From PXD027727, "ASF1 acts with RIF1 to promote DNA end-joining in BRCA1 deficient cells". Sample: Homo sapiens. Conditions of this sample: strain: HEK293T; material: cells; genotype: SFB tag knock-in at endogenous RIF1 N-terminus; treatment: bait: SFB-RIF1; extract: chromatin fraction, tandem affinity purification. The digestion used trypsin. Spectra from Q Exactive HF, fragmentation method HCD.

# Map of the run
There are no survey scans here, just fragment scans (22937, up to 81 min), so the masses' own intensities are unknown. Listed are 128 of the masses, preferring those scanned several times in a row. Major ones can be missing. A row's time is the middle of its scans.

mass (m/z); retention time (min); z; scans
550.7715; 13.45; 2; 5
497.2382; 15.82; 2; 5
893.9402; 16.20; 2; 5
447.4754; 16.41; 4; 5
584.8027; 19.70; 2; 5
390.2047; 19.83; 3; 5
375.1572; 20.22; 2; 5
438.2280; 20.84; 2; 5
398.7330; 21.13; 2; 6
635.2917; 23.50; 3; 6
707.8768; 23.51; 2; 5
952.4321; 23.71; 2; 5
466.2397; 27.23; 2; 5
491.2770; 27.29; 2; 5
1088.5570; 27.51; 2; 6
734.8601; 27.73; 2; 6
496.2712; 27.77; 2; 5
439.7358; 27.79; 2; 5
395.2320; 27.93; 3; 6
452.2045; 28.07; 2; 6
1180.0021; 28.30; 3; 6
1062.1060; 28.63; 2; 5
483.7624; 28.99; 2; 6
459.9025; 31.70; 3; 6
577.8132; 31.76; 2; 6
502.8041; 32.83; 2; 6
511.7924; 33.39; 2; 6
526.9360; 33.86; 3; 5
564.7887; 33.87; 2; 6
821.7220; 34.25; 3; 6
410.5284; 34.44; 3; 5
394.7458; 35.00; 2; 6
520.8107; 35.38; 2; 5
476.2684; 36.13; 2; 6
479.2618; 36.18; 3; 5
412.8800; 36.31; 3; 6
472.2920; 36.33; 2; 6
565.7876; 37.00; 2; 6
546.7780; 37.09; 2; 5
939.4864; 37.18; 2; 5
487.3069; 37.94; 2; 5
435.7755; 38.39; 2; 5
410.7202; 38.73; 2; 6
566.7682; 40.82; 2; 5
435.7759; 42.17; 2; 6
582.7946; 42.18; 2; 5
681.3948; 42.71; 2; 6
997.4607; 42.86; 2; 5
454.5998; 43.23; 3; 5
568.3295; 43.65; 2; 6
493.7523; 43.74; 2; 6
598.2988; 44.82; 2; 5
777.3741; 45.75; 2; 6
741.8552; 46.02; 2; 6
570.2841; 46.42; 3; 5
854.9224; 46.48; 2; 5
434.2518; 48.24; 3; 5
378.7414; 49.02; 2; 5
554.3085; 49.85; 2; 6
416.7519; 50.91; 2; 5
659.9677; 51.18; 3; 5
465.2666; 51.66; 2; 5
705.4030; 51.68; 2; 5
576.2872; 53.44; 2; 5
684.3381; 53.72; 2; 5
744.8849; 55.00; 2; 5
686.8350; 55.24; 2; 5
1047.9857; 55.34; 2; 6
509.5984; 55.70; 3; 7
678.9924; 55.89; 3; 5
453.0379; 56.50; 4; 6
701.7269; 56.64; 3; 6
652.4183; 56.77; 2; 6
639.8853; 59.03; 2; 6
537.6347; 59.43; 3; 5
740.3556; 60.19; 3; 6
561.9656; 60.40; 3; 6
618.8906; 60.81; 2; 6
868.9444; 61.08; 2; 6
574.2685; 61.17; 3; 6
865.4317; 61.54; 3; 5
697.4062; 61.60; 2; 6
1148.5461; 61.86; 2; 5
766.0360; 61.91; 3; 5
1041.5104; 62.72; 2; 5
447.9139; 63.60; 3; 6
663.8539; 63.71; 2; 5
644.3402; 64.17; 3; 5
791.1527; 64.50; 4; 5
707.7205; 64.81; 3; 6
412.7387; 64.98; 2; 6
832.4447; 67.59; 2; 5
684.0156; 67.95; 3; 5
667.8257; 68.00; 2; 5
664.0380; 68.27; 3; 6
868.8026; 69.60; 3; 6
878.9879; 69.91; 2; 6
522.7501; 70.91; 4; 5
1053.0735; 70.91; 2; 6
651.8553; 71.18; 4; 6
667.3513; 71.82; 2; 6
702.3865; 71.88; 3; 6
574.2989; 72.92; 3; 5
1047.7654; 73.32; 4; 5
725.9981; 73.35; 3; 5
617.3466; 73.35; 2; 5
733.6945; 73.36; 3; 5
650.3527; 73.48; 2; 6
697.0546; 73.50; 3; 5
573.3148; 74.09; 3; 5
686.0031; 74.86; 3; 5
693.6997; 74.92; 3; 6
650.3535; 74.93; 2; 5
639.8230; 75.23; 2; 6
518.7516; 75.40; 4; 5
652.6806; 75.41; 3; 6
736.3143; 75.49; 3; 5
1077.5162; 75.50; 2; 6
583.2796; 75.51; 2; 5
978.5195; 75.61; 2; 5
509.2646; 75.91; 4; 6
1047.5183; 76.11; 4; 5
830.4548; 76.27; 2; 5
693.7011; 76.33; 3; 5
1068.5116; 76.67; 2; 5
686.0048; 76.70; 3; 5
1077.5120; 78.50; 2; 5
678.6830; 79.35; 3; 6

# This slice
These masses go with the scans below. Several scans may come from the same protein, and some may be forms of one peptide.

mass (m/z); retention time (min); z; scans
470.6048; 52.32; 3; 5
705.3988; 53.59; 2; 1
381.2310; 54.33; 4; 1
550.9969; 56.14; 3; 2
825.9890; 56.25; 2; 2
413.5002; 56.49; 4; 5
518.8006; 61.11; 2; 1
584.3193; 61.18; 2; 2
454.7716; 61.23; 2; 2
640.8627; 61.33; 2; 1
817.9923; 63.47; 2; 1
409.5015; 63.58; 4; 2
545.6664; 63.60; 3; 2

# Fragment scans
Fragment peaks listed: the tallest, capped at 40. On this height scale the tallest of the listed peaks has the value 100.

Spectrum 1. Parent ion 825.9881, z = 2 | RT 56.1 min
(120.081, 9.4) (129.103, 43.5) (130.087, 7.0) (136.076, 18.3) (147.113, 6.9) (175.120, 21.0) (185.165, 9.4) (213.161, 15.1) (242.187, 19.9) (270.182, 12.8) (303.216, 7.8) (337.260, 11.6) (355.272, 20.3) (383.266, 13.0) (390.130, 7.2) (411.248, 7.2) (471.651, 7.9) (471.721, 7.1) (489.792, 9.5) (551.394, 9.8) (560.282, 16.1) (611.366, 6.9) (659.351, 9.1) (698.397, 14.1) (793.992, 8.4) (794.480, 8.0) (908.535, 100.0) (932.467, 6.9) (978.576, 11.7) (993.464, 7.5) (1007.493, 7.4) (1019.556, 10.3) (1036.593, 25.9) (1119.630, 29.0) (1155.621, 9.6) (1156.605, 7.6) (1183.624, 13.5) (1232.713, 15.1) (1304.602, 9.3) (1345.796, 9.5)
Ions assigned: 175.120 is y1, 242.187 is b2, 337.260 is b3-H2O, 355.272 is b3, 411.248 is y3, 551.394 is b5-CH4SO, 611.366 is y5, 698.397 is y6, 793.992 is parent-CH4SO++, 908.535 is y8, 1036.593 is y9, 1119.630 is y10-CH4SO, 1183.624 is y10, 1232.713 is y11-CH4SO, 1345.796 is y12-CH4SO
First choice: LKLLM(+15.99)QPLSSIHVR (almost certain, 98%)
From: Telomere-associated protein RIF1 (RIF1, Q5UIP0)

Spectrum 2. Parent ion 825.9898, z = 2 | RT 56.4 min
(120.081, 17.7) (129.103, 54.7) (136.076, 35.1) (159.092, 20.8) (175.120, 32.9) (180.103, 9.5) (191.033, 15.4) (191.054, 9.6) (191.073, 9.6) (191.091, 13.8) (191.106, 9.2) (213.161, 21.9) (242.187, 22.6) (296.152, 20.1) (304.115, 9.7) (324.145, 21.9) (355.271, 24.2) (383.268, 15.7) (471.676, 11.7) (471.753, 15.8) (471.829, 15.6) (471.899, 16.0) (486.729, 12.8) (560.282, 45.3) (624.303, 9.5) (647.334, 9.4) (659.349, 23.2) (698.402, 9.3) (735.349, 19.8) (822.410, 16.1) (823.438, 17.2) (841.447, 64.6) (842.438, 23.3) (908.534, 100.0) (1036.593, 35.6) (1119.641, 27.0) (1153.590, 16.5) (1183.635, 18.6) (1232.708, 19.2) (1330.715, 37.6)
The same precursor as scan 1 and at about the same time. The peaks in common include scan 1's b2, b3, y1, y6, y8, y9 and y10.
Ions assigned: 175.120 is y1, 242.187 is b2, 355.271 is b3, 698.402 is y6, 908.534 is y8, 1036.593 is y9, 1183.635 is y10, 1232.708 is y11-CH4SO
First choice: LKLLM(+15.99)QPLSSIHVR (almost certain, 98%)
From: Telomere-associated protein RIF1 (RIF1, Q5UIP0)

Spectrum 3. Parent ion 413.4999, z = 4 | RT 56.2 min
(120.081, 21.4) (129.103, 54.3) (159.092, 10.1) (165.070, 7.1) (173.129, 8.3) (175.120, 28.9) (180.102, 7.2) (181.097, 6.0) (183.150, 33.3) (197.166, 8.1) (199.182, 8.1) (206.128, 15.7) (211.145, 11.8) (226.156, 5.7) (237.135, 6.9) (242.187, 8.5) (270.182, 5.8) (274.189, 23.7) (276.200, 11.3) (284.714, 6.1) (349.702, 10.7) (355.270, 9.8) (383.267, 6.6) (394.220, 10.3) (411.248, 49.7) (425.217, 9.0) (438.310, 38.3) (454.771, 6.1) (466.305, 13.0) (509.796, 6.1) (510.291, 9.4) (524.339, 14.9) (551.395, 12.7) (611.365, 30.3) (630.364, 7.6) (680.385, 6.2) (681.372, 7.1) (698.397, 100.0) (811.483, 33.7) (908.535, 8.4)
The same neutral mass as scan 2, in a different charge state and at about the same time. The peaks in common include scan 2's b2, b3, y1, y6 and y8.
Ions assigned: 175.120 is y1, 183.150 is int PL-CO, 206.128 is y3++, 211.145 is int PL, 237.135 is int HV, 242.187 is b2, 274.189 is y2, 349.702 is y6++, 355.270 is b3, 394.220 is y3-NH3, 411.248 is y3, 425.217 is int SSIH, 454.771 is y8++, 509.796 is y9-H2O++, 510.291 is y9-NH3++, 551.395 is b5-CH4SO, 611.365 is y5, 680.385 is y6-H2O, 681.372 is y6-NH3, 698.397 is y6, 811.483 is y7, 908.535 is y8
First choice: LKLLM(+15.99)QPLSSIHVR (almost certain, 99%)
From: Telomere-associated protein RIF1 (RIF1, Q5UIP0)

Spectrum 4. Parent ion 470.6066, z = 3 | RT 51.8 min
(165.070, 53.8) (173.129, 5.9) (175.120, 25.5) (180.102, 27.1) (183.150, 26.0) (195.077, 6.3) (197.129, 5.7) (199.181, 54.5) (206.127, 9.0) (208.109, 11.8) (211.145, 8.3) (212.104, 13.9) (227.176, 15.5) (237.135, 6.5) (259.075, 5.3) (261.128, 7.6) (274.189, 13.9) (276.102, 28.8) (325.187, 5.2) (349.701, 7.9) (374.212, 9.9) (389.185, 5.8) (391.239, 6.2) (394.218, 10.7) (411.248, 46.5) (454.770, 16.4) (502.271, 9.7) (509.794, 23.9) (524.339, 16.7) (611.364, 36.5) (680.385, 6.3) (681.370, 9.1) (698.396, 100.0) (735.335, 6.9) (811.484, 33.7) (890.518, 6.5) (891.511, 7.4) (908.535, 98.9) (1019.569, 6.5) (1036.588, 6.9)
Against scan 1, the neutral mass is about 241.16 Da lighter. The peaks in common include scan 1's y1, y3, y5, y6, y8 and y9.
Ions assigned: 175.120 is y1, 183.150 is int PL-CO, 199.181 is a2, 206.127 is y3++, 211.145 is int PL, 227.176 is b2, 237.135 is int HV, 261.128 is int LM(+15.99), 274.189 is y2, 276.102 is int M(+15.99)Q, 349.701 is y6++, 374.212 is b3, 389.185 is int LM(+15.99)Q, 394.218 is y3-NH3, 411.248 is y3, 454.770 is y8++, 502.271 is b4, 509.794 is y9-H2O++, 611.364 is y5, 680.385 is y6-H2O, 681.370 is y6-NH3, 698.396 is y6, 811.484 is y7, 890.518 is y8-H2O, 891.511 is y8-NH3, 908.535 is y8, 1019.569 is y9-NH3, 1036.588 is y9
First choice: LLM(+15.99)QPLSSIHVR (almost certain, 99%)
From: Telomere-associated protein RIF1 (RIF1, Q5UIP0)

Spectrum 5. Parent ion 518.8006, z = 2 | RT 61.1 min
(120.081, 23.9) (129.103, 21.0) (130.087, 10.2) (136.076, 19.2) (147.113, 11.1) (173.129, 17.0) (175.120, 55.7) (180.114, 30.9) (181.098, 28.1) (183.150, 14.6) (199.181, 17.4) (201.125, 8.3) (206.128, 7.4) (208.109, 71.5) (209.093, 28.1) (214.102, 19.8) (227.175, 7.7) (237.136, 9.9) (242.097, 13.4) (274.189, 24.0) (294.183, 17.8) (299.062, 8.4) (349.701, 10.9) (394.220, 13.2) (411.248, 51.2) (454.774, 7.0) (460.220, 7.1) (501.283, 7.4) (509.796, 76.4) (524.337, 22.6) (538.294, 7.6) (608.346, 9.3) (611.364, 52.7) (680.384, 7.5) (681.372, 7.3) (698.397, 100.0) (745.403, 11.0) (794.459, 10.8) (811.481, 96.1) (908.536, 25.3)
Relative to scan 4, this peptide measures about 373.21 Da lighter. The peaks in common include that scan's y2, y3, y5, y6, y6++, y7, y8 and y8++.
Ions assigned: 173.129 is int LS-CO, 175.120 is y1, 201.125 is int LS, 208.109 is b2-H2O, 209.093 is b2-NH3, 237.136 is int HV, 274.189 is y2, 349.701 is y6++, 394.220 is y3-NH3, 411.248 is y3, 454.774 is y8++, 509.796 is parent-H2O++, 524.337 is y4, 608.346 is b6-H2O, 611.364 is y5, 680.384 is y6-H2O, 681.372 is y6-NH3, 698.397 is y6, 745.403 is b7-H2O, 794.459 is y7-NH3, 811.481 is y7, 908.536 is y8
First choice: QPLSSIHVR (almost certain, 99%)
From: Telomere-associated protein RIF1 (RIF1, Q5UIP0)

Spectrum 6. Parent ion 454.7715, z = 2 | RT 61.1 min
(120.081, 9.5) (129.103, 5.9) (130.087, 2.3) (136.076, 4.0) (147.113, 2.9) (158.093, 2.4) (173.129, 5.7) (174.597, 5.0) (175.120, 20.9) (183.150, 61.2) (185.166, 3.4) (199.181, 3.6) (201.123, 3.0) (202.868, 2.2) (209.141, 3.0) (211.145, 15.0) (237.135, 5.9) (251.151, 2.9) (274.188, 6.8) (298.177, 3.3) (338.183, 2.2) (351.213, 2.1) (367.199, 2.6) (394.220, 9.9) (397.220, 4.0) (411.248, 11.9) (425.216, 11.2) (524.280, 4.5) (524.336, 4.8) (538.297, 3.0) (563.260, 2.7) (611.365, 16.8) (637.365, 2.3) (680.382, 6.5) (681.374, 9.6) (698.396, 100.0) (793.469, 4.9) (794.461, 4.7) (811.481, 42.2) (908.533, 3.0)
Against scan 5, this peptide measures about 128.06 Da lighter. Recurring here: that scan's y1, y2, y3, y4, y5, y6 and y7.
Ions assigned: 158.093 is y1-NH3, 173.129 is int LS-CO, 175.120 is y1, 183.150 is a2, 201.123 is int LS, 209.141 is int HV-CO, 211.145 is b2, 237.135 is int HV, 251.151 is int IH, 274.188 is y2, 298.177 is b3, 338.183 is int SIH, 367.199 is b4-H2O, 394.220 is y3-NH3, 411.248 is y3, 425.216 is int SSIH, 524.336 is y4, 611.365 is y5, 680.382 is y6-H2O, 681.374 is y6-NH3, 698.396 is y6, 793.469 is y7-H2O, 794.461 is y7-NH3, 811.481 is y7, 908.533 is parent
First choice: PLSSIHVR (almost certain, 99%)
From: Telomere-associated protein RIF1 (RIF1, Q5UIP0)

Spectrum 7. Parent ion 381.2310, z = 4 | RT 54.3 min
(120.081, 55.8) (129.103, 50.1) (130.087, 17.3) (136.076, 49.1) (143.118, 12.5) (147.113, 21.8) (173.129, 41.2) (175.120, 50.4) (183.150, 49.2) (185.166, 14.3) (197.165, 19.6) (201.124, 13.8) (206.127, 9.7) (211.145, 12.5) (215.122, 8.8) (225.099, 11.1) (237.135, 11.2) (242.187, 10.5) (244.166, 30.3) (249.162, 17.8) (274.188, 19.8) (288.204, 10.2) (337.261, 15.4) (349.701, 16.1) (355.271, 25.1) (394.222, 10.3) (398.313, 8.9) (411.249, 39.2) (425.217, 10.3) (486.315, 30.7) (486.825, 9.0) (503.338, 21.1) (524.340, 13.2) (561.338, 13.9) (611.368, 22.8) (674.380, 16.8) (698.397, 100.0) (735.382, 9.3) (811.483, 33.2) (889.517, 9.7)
Compared with scan 5, the neutral mass is about 485.31 Da heavier. The peaks in common include scan 5's y1, y2, y3, y5, y6, y6++ and y7.
Ions assigned: 173.129 is int LS-CO, 175.120 is y1, 183.150 is int PL-CO, 201.124 is int LS, 206.127 is y3++, 211.145 is int PL, 237.135 is int HV, 242.187 is b2, 274.188 is y2, 337.261 is b3-H2O, 349.701 is y6++, 355.271 is b3, 394.222 is y3-NH3, 411.249 is y3, 425.217 is int SSIH, 486.315 is b4, 611.368 is y5, 698.397 is y6, 811.483 is y7
First choice: KLLMQPLSSIHVR (almost certain, 99%)
From: Telomere-associated protein RIF1 (RIF1, Q5UIP0)

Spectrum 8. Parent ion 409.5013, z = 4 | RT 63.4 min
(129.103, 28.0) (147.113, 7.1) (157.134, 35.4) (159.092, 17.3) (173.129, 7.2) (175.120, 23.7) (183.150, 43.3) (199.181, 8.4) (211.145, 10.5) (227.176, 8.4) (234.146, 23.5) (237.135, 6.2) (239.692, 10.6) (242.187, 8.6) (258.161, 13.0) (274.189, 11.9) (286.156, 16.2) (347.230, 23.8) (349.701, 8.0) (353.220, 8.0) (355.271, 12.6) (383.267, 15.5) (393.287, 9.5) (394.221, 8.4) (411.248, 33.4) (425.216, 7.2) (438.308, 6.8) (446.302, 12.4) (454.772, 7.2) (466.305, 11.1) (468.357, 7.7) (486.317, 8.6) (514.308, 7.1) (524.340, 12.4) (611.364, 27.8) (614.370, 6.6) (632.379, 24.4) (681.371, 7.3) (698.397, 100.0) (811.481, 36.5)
Relative to scan 1, this peptide measures about 15.99 Da lighter. The peaks in common include scan 1's b2, b3, y1, y3, y5 and y6.
Ions assigned: 175.120 is y1, 183.150 is int PL-CO, 199.181 is int LL-CO, 211.145 is int PL, 227.176 is int LL, 237.135 is int HV, 242.187 is b2, 274.189 is y2, 349.701 is y6++, 355.271 is b3, 394.221 is y3-NH3, 411.248 is y3, 425.216 is int SSIH, 454.772 is y8++, 468.357 is b4, 486.317 is int KLLM, 611.364 is y5, 681.371 is y6-NH3, 698.397 is y6, 811.481 is y7
First choice: LKLLMQPLSSIHVR (almost certain, 99%)
From: Telomere-associated protein RIF1 (RIF1, Q5UIP0)

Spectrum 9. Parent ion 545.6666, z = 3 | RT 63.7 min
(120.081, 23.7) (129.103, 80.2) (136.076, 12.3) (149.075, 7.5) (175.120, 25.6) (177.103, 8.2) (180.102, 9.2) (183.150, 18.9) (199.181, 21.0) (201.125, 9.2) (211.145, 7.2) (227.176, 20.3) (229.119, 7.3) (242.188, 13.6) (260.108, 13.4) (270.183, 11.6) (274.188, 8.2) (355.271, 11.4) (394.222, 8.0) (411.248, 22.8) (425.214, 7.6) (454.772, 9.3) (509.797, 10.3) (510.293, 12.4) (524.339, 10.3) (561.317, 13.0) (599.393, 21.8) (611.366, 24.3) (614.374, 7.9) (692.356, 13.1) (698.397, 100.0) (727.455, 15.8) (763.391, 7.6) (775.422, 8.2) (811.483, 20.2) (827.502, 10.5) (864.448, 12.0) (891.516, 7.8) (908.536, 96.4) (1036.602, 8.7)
Same neutral mass as scan 8, in a different charge state and at about the same time. The peaks in common include that scan's b3, y1, y2, y3, y5, y6, y7 and y8++.
Ions assigned: 175.120 is y1, 183.150 is int PL-CO, 199.181 is int LL-CO, 201.125 is int LS, 211.145 is int PL, 227.176 is int LL, 242.188 is b2, 260.108 is int MQ, 274.188 is y2, 355.271 is b3, 394.222 is y3-NH3, 411.248 is y3, 425.214 is int SSIH, 454.772 is y8++, 509.797 is y9-H2O++, 510.293 is y9-NH3++, 599.393 is b5, 611.366 is y5, 698.397 is y6, 727.455 is b6, 811.483 is y7, 891.516 is y8-NH3, 908.536 is y8, 1036.602 is y9
First choice: LKLLMQPLSSIHVR (almost certain, 99%)
From: Telomere-associated protein RIF1 (RIF1, Q5UIP0)

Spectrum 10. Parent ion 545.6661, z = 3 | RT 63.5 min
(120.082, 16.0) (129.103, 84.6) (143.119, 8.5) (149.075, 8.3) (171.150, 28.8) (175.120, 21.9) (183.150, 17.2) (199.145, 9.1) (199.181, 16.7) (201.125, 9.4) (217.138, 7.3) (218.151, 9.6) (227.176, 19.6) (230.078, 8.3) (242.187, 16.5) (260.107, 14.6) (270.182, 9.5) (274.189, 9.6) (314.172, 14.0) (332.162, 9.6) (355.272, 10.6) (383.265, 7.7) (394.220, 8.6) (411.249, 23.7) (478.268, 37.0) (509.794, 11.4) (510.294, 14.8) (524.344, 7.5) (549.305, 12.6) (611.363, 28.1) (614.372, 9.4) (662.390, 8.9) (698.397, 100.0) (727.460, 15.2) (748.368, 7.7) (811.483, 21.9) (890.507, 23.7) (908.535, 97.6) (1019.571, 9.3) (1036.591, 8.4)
The same neutral mass as scan 8, at another charge and at about the same time. Shared peaks include that scan's b2, b3, y1, y2, y3, y5, y6 and y7.
Ions assigned: 175.120 is y1, 199.181 is int LL-CO, 201.125 is int LS, 227.176 is int LL, 242.187 is b2, 260.107 is int MQ, 274.189 is y2, 355.272 is b3, 394.220 is y3-NH3, 411.249 is y3, 509.794 is y9-H2O++, 611.363 is y5, 698.397 is y6, 727.460 is b6, 811.483 is y7, 908.535 is y8, 1019.571 is y9-NH3, 1036.591 is y9
First choice: LKLLMQPLSSIHVR (almost certain, 99%)
From: Telomere-associated protein RIF1 (RIF1, Q5UIP0)
Probable second peptide in the scan: VVDLLAPYAK, 2+, precursor 544.82. Ions: 199.145 is b2, 218.151 is y2, 314.172 is b3, 478.268 is y4, 549.305 is y5, 662.390 is y6, 890.507 is y8

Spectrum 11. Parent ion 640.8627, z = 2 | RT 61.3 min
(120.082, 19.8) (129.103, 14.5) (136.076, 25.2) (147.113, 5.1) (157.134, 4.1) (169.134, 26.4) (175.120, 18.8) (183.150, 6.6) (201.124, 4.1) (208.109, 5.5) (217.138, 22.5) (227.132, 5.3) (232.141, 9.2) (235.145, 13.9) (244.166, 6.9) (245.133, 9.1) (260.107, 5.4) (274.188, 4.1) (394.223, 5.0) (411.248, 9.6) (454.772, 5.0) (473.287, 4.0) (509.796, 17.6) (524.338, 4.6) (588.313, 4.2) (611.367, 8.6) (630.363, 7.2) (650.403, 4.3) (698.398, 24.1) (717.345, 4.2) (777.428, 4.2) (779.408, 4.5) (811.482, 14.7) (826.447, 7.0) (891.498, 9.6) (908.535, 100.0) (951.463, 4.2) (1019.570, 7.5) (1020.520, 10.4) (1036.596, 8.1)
Against scan 7, this peptide measures about 241.18 Da lighter. Shared peaks include that scan's y1, y2, y3, y5, y6 and y7. Moved by the same mass: that scan's b4 to 245.133 (b2 here).
Ions assigned: 175.120 is y1, 201.124 is int LS, 217.138 is a2, 245.133 is b2, 260.107 is int MQ, 274.188 is y2, 394.223 is y3-NH3, 411.248 is y3, 454.772 is y8++, 509.796 is y9-H2O++, 524.338 is y4, 611.367 is y5, 698.398 is y6, 811.482 is y7, 908.535 is y8, 1019.570 is y9-NH3, 1036.596 is y9
First choice: LMQPLSSIHVR (almost certain, 99%)
From: Telomere-associated protein RIF1 (RIF1, Q5UIP0)

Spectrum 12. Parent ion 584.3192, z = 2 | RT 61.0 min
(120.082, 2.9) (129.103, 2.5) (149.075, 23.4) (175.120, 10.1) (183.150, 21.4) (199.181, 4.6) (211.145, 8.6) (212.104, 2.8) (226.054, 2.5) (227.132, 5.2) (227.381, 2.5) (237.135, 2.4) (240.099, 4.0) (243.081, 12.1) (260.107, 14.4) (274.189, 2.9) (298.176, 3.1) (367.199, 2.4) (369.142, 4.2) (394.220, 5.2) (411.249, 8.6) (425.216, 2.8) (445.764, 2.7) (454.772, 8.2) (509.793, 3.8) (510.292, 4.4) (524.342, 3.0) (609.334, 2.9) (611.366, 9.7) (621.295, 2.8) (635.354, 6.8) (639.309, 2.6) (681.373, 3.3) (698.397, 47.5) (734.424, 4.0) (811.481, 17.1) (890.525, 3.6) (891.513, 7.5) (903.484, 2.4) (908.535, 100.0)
Relative to scan 11, the neutral mass is about 113.09 Da lighter. Shared peaks include scan 11's y1, y2, y3, y5, y6, y7, y8 and y8++.
Ions assigned: 175.120 is y1, 183.150 is int PL-CO, 211.145 is int PL, 237.135 is int HV, 243.081 is b2-NH3, 260.107 is b2, 274.189 is y2, 298.176 is int PLS, 394.220 is y3-NH3, 411.249 is y3, 425.216 is int SSIH, 445.764 is y8-H2O++, 454.772 is y8++, 509.793 is y9-H2O++, 510.292 is y9-NH3++, 611.366 is y5, 635.354 is int PLSSIH, 681.373 is y6-NH3, 698.397 is y6, 811.481 is y7, 890.525 is y8-H2O, 891.513 is y8-NH3, 908.535 is y8
First choice: MQPLSSIHVR (almost certain, 99%)
From: Telomere-associated protein RIF1 (RIF1, Q5UIP0)

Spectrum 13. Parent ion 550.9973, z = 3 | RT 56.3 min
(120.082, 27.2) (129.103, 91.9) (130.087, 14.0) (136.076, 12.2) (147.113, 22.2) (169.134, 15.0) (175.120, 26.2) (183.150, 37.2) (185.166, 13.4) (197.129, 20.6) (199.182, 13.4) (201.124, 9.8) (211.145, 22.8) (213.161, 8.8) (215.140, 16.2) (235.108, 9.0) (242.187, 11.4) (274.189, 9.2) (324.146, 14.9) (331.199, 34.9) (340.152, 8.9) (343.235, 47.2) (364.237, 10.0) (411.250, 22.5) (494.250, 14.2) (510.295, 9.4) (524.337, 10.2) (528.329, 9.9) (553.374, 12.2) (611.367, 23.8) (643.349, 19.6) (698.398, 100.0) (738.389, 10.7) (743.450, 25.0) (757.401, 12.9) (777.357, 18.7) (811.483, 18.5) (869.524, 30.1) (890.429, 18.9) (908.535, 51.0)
Same neutral mass as scan 3, at another charge and at about the same time. Recurring here: scan 3's b2, y1, y2, y3, y5, y6, y7 and y8.
Ions assigned: 169.134 is b3-H2O++, 175.120 is y1, 242.187 is b2, 274.189 is y2, 411.250 is y3, 524.337 is y4, 611.367 is y5, 698.398 is y6, 743.450 is b6, 811.483 is y7, 908.535 is y8
First choice: LKLLM(+15.99)QPLSSIHVR (almost certain, 99%)
From: Telomere-associated protein RIF1 (RIF1, Q5UIP0)

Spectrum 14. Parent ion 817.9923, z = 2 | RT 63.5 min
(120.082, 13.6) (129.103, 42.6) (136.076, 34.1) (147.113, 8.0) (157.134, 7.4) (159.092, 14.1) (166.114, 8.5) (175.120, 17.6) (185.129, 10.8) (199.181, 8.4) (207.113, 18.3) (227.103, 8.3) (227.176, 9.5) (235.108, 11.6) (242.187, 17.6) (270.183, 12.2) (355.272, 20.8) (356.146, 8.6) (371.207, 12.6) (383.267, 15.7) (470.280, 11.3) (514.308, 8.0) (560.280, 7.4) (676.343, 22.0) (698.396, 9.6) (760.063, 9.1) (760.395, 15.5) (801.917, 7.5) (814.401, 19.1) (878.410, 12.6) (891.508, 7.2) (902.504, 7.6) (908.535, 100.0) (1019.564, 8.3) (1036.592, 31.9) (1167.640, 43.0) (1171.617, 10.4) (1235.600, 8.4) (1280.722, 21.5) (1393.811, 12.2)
The same neutral mass as scan 8, at another charge and at about the same time. Recurring here: that scan's b2, b3, y1 and y6.
Ions assigned: 175.120 is y1, 199.181 is int LL-CO, 227.176 is int LL, 242.187 is b2, 355.272 is b3, 698.396 is y6, 891.508 is y8-NH3, 908.535 is y8, 1019.564 is y9-NH3, 1036.592 is y9, 1167.640 is y10, 1280.722 is y11, 1393.811 is y12
First choice: LKLLMQPLSSIHVR (almost certain, 99%)
From: Telomere-associated protein RIF1 (RIF1, Q5UIP0)

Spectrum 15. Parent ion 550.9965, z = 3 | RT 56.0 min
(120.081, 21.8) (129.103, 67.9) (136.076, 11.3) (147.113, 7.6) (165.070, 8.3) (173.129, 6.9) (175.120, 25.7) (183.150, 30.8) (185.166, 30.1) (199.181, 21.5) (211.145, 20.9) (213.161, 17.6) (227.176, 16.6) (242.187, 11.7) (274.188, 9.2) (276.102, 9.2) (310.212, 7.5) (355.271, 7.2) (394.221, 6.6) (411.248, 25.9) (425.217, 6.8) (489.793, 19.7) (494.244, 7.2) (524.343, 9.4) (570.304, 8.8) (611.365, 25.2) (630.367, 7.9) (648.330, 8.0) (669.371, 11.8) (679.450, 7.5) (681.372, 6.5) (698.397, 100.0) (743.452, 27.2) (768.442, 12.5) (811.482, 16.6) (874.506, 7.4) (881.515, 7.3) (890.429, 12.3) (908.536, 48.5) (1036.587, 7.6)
The same precursor as scan 13 and at about the same time. Shared peaks include scan 13's b6, y1, y2, y3, y5, y6, y7 and y8.
Ions assigned: 175.120 is y1, 183.150 is int PL-CO, 199.181 is int LL-CO, 211.145 is int PL, 227.176 is int LL, 242.187 is b2, 274.188 is y2, 276.102 is int M(+15.99)Q, 355.271 is b3, 394.221 is y3-NH3, 411.248 is y3, 425.217 is int SSIH, 611.365 is y5, 679.450 is b6-CH4SO, 681.372 is y6-NH3, 698.397 is y6, 743.452 is b6, 811.482 is y7, 908.536 is y8, 1036.587 is y9
First choice: LKLLM(+15.99)QPLSSIHVR (almost certain, 98%)
From: Telomere-associated protein RIF1 (RIF1, Q5UIP0)

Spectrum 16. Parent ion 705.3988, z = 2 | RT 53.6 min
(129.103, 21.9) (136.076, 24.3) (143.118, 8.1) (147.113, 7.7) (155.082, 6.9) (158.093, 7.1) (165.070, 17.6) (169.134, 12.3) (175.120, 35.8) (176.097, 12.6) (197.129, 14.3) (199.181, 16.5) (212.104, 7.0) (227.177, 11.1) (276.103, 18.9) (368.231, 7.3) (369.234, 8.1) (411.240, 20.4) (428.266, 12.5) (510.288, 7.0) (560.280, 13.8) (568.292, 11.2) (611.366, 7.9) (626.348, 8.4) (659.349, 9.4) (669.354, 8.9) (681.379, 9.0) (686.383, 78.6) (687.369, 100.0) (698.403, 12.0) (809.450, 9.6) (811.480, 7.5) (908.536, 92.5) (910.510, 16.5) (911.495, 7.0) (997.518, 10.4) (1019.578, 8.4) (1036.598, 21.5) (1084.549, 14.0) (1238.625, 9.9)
Same neutral mass as scan 4, in a different charge state, but 2 min later. The peaks in common include that scan's b2, y1, y5, y6, y7, y8 and y9.
Ions assigned: 158.093 is y1-NH3, 175.120 is y1, 199.181 is a2, 227.177 is b2, 510.288 is y9-NH3++, 611.366 is y5, 698.403 is y6, 811.480 is y7, 908.536 is y8, 1019.578 is y9-NH3, 1036.598 is y9
First choice: LLM(+15.99)QPLSSIHVR (highly likely, 90%)
From: Telomere-associated protein RIF1 (RIF1, Q5UIP0)

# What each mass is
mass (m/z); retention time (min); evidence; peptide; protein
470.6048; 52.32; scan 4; LLM(+15.99)QPLSSIHVR; RIF1
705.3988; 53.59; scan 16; LLM(+15.99)QPLSSIHVR; RIF1
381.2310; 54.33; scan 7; KLLMQPLSSIHVR; RIF1
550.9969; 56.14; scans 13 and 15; LKLLM(+15.99)QPLSSIHVR; RIF1
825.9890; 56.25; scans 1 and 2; LKLLM(+15.99)QPLSSIHVR; RIF1
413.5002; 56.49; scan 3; LKLLM(+15.99)QPLSSIHVR; RIF1
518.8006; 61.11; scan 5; QPLSSIHVR; RIF1
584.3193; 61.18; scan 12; MQPLSSIHVR; RIF1
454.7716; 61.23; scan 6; PLSSIHVR; RIF1
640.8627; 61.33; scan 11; LMQPLSSIHVR; RIF1
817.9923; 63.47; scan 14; LKLLMQPLSSIHVR; RIF1
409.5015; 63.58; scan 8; LKLLMQPLSSIHVR; RIF1
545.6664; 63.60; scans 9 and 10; LKLLMQPLSSIHVR; RIF1

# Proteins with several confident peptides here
- Scans 1, 2, 3, 4, 5, 6, 7, 8, 9, 10, 11, 12, 13, 14, 15 and 16: 7 peptides of Telomere-associated protein RIF1 (RIF1, Q5UIP0). These scans cover residues 317-330 of its 2472 residues.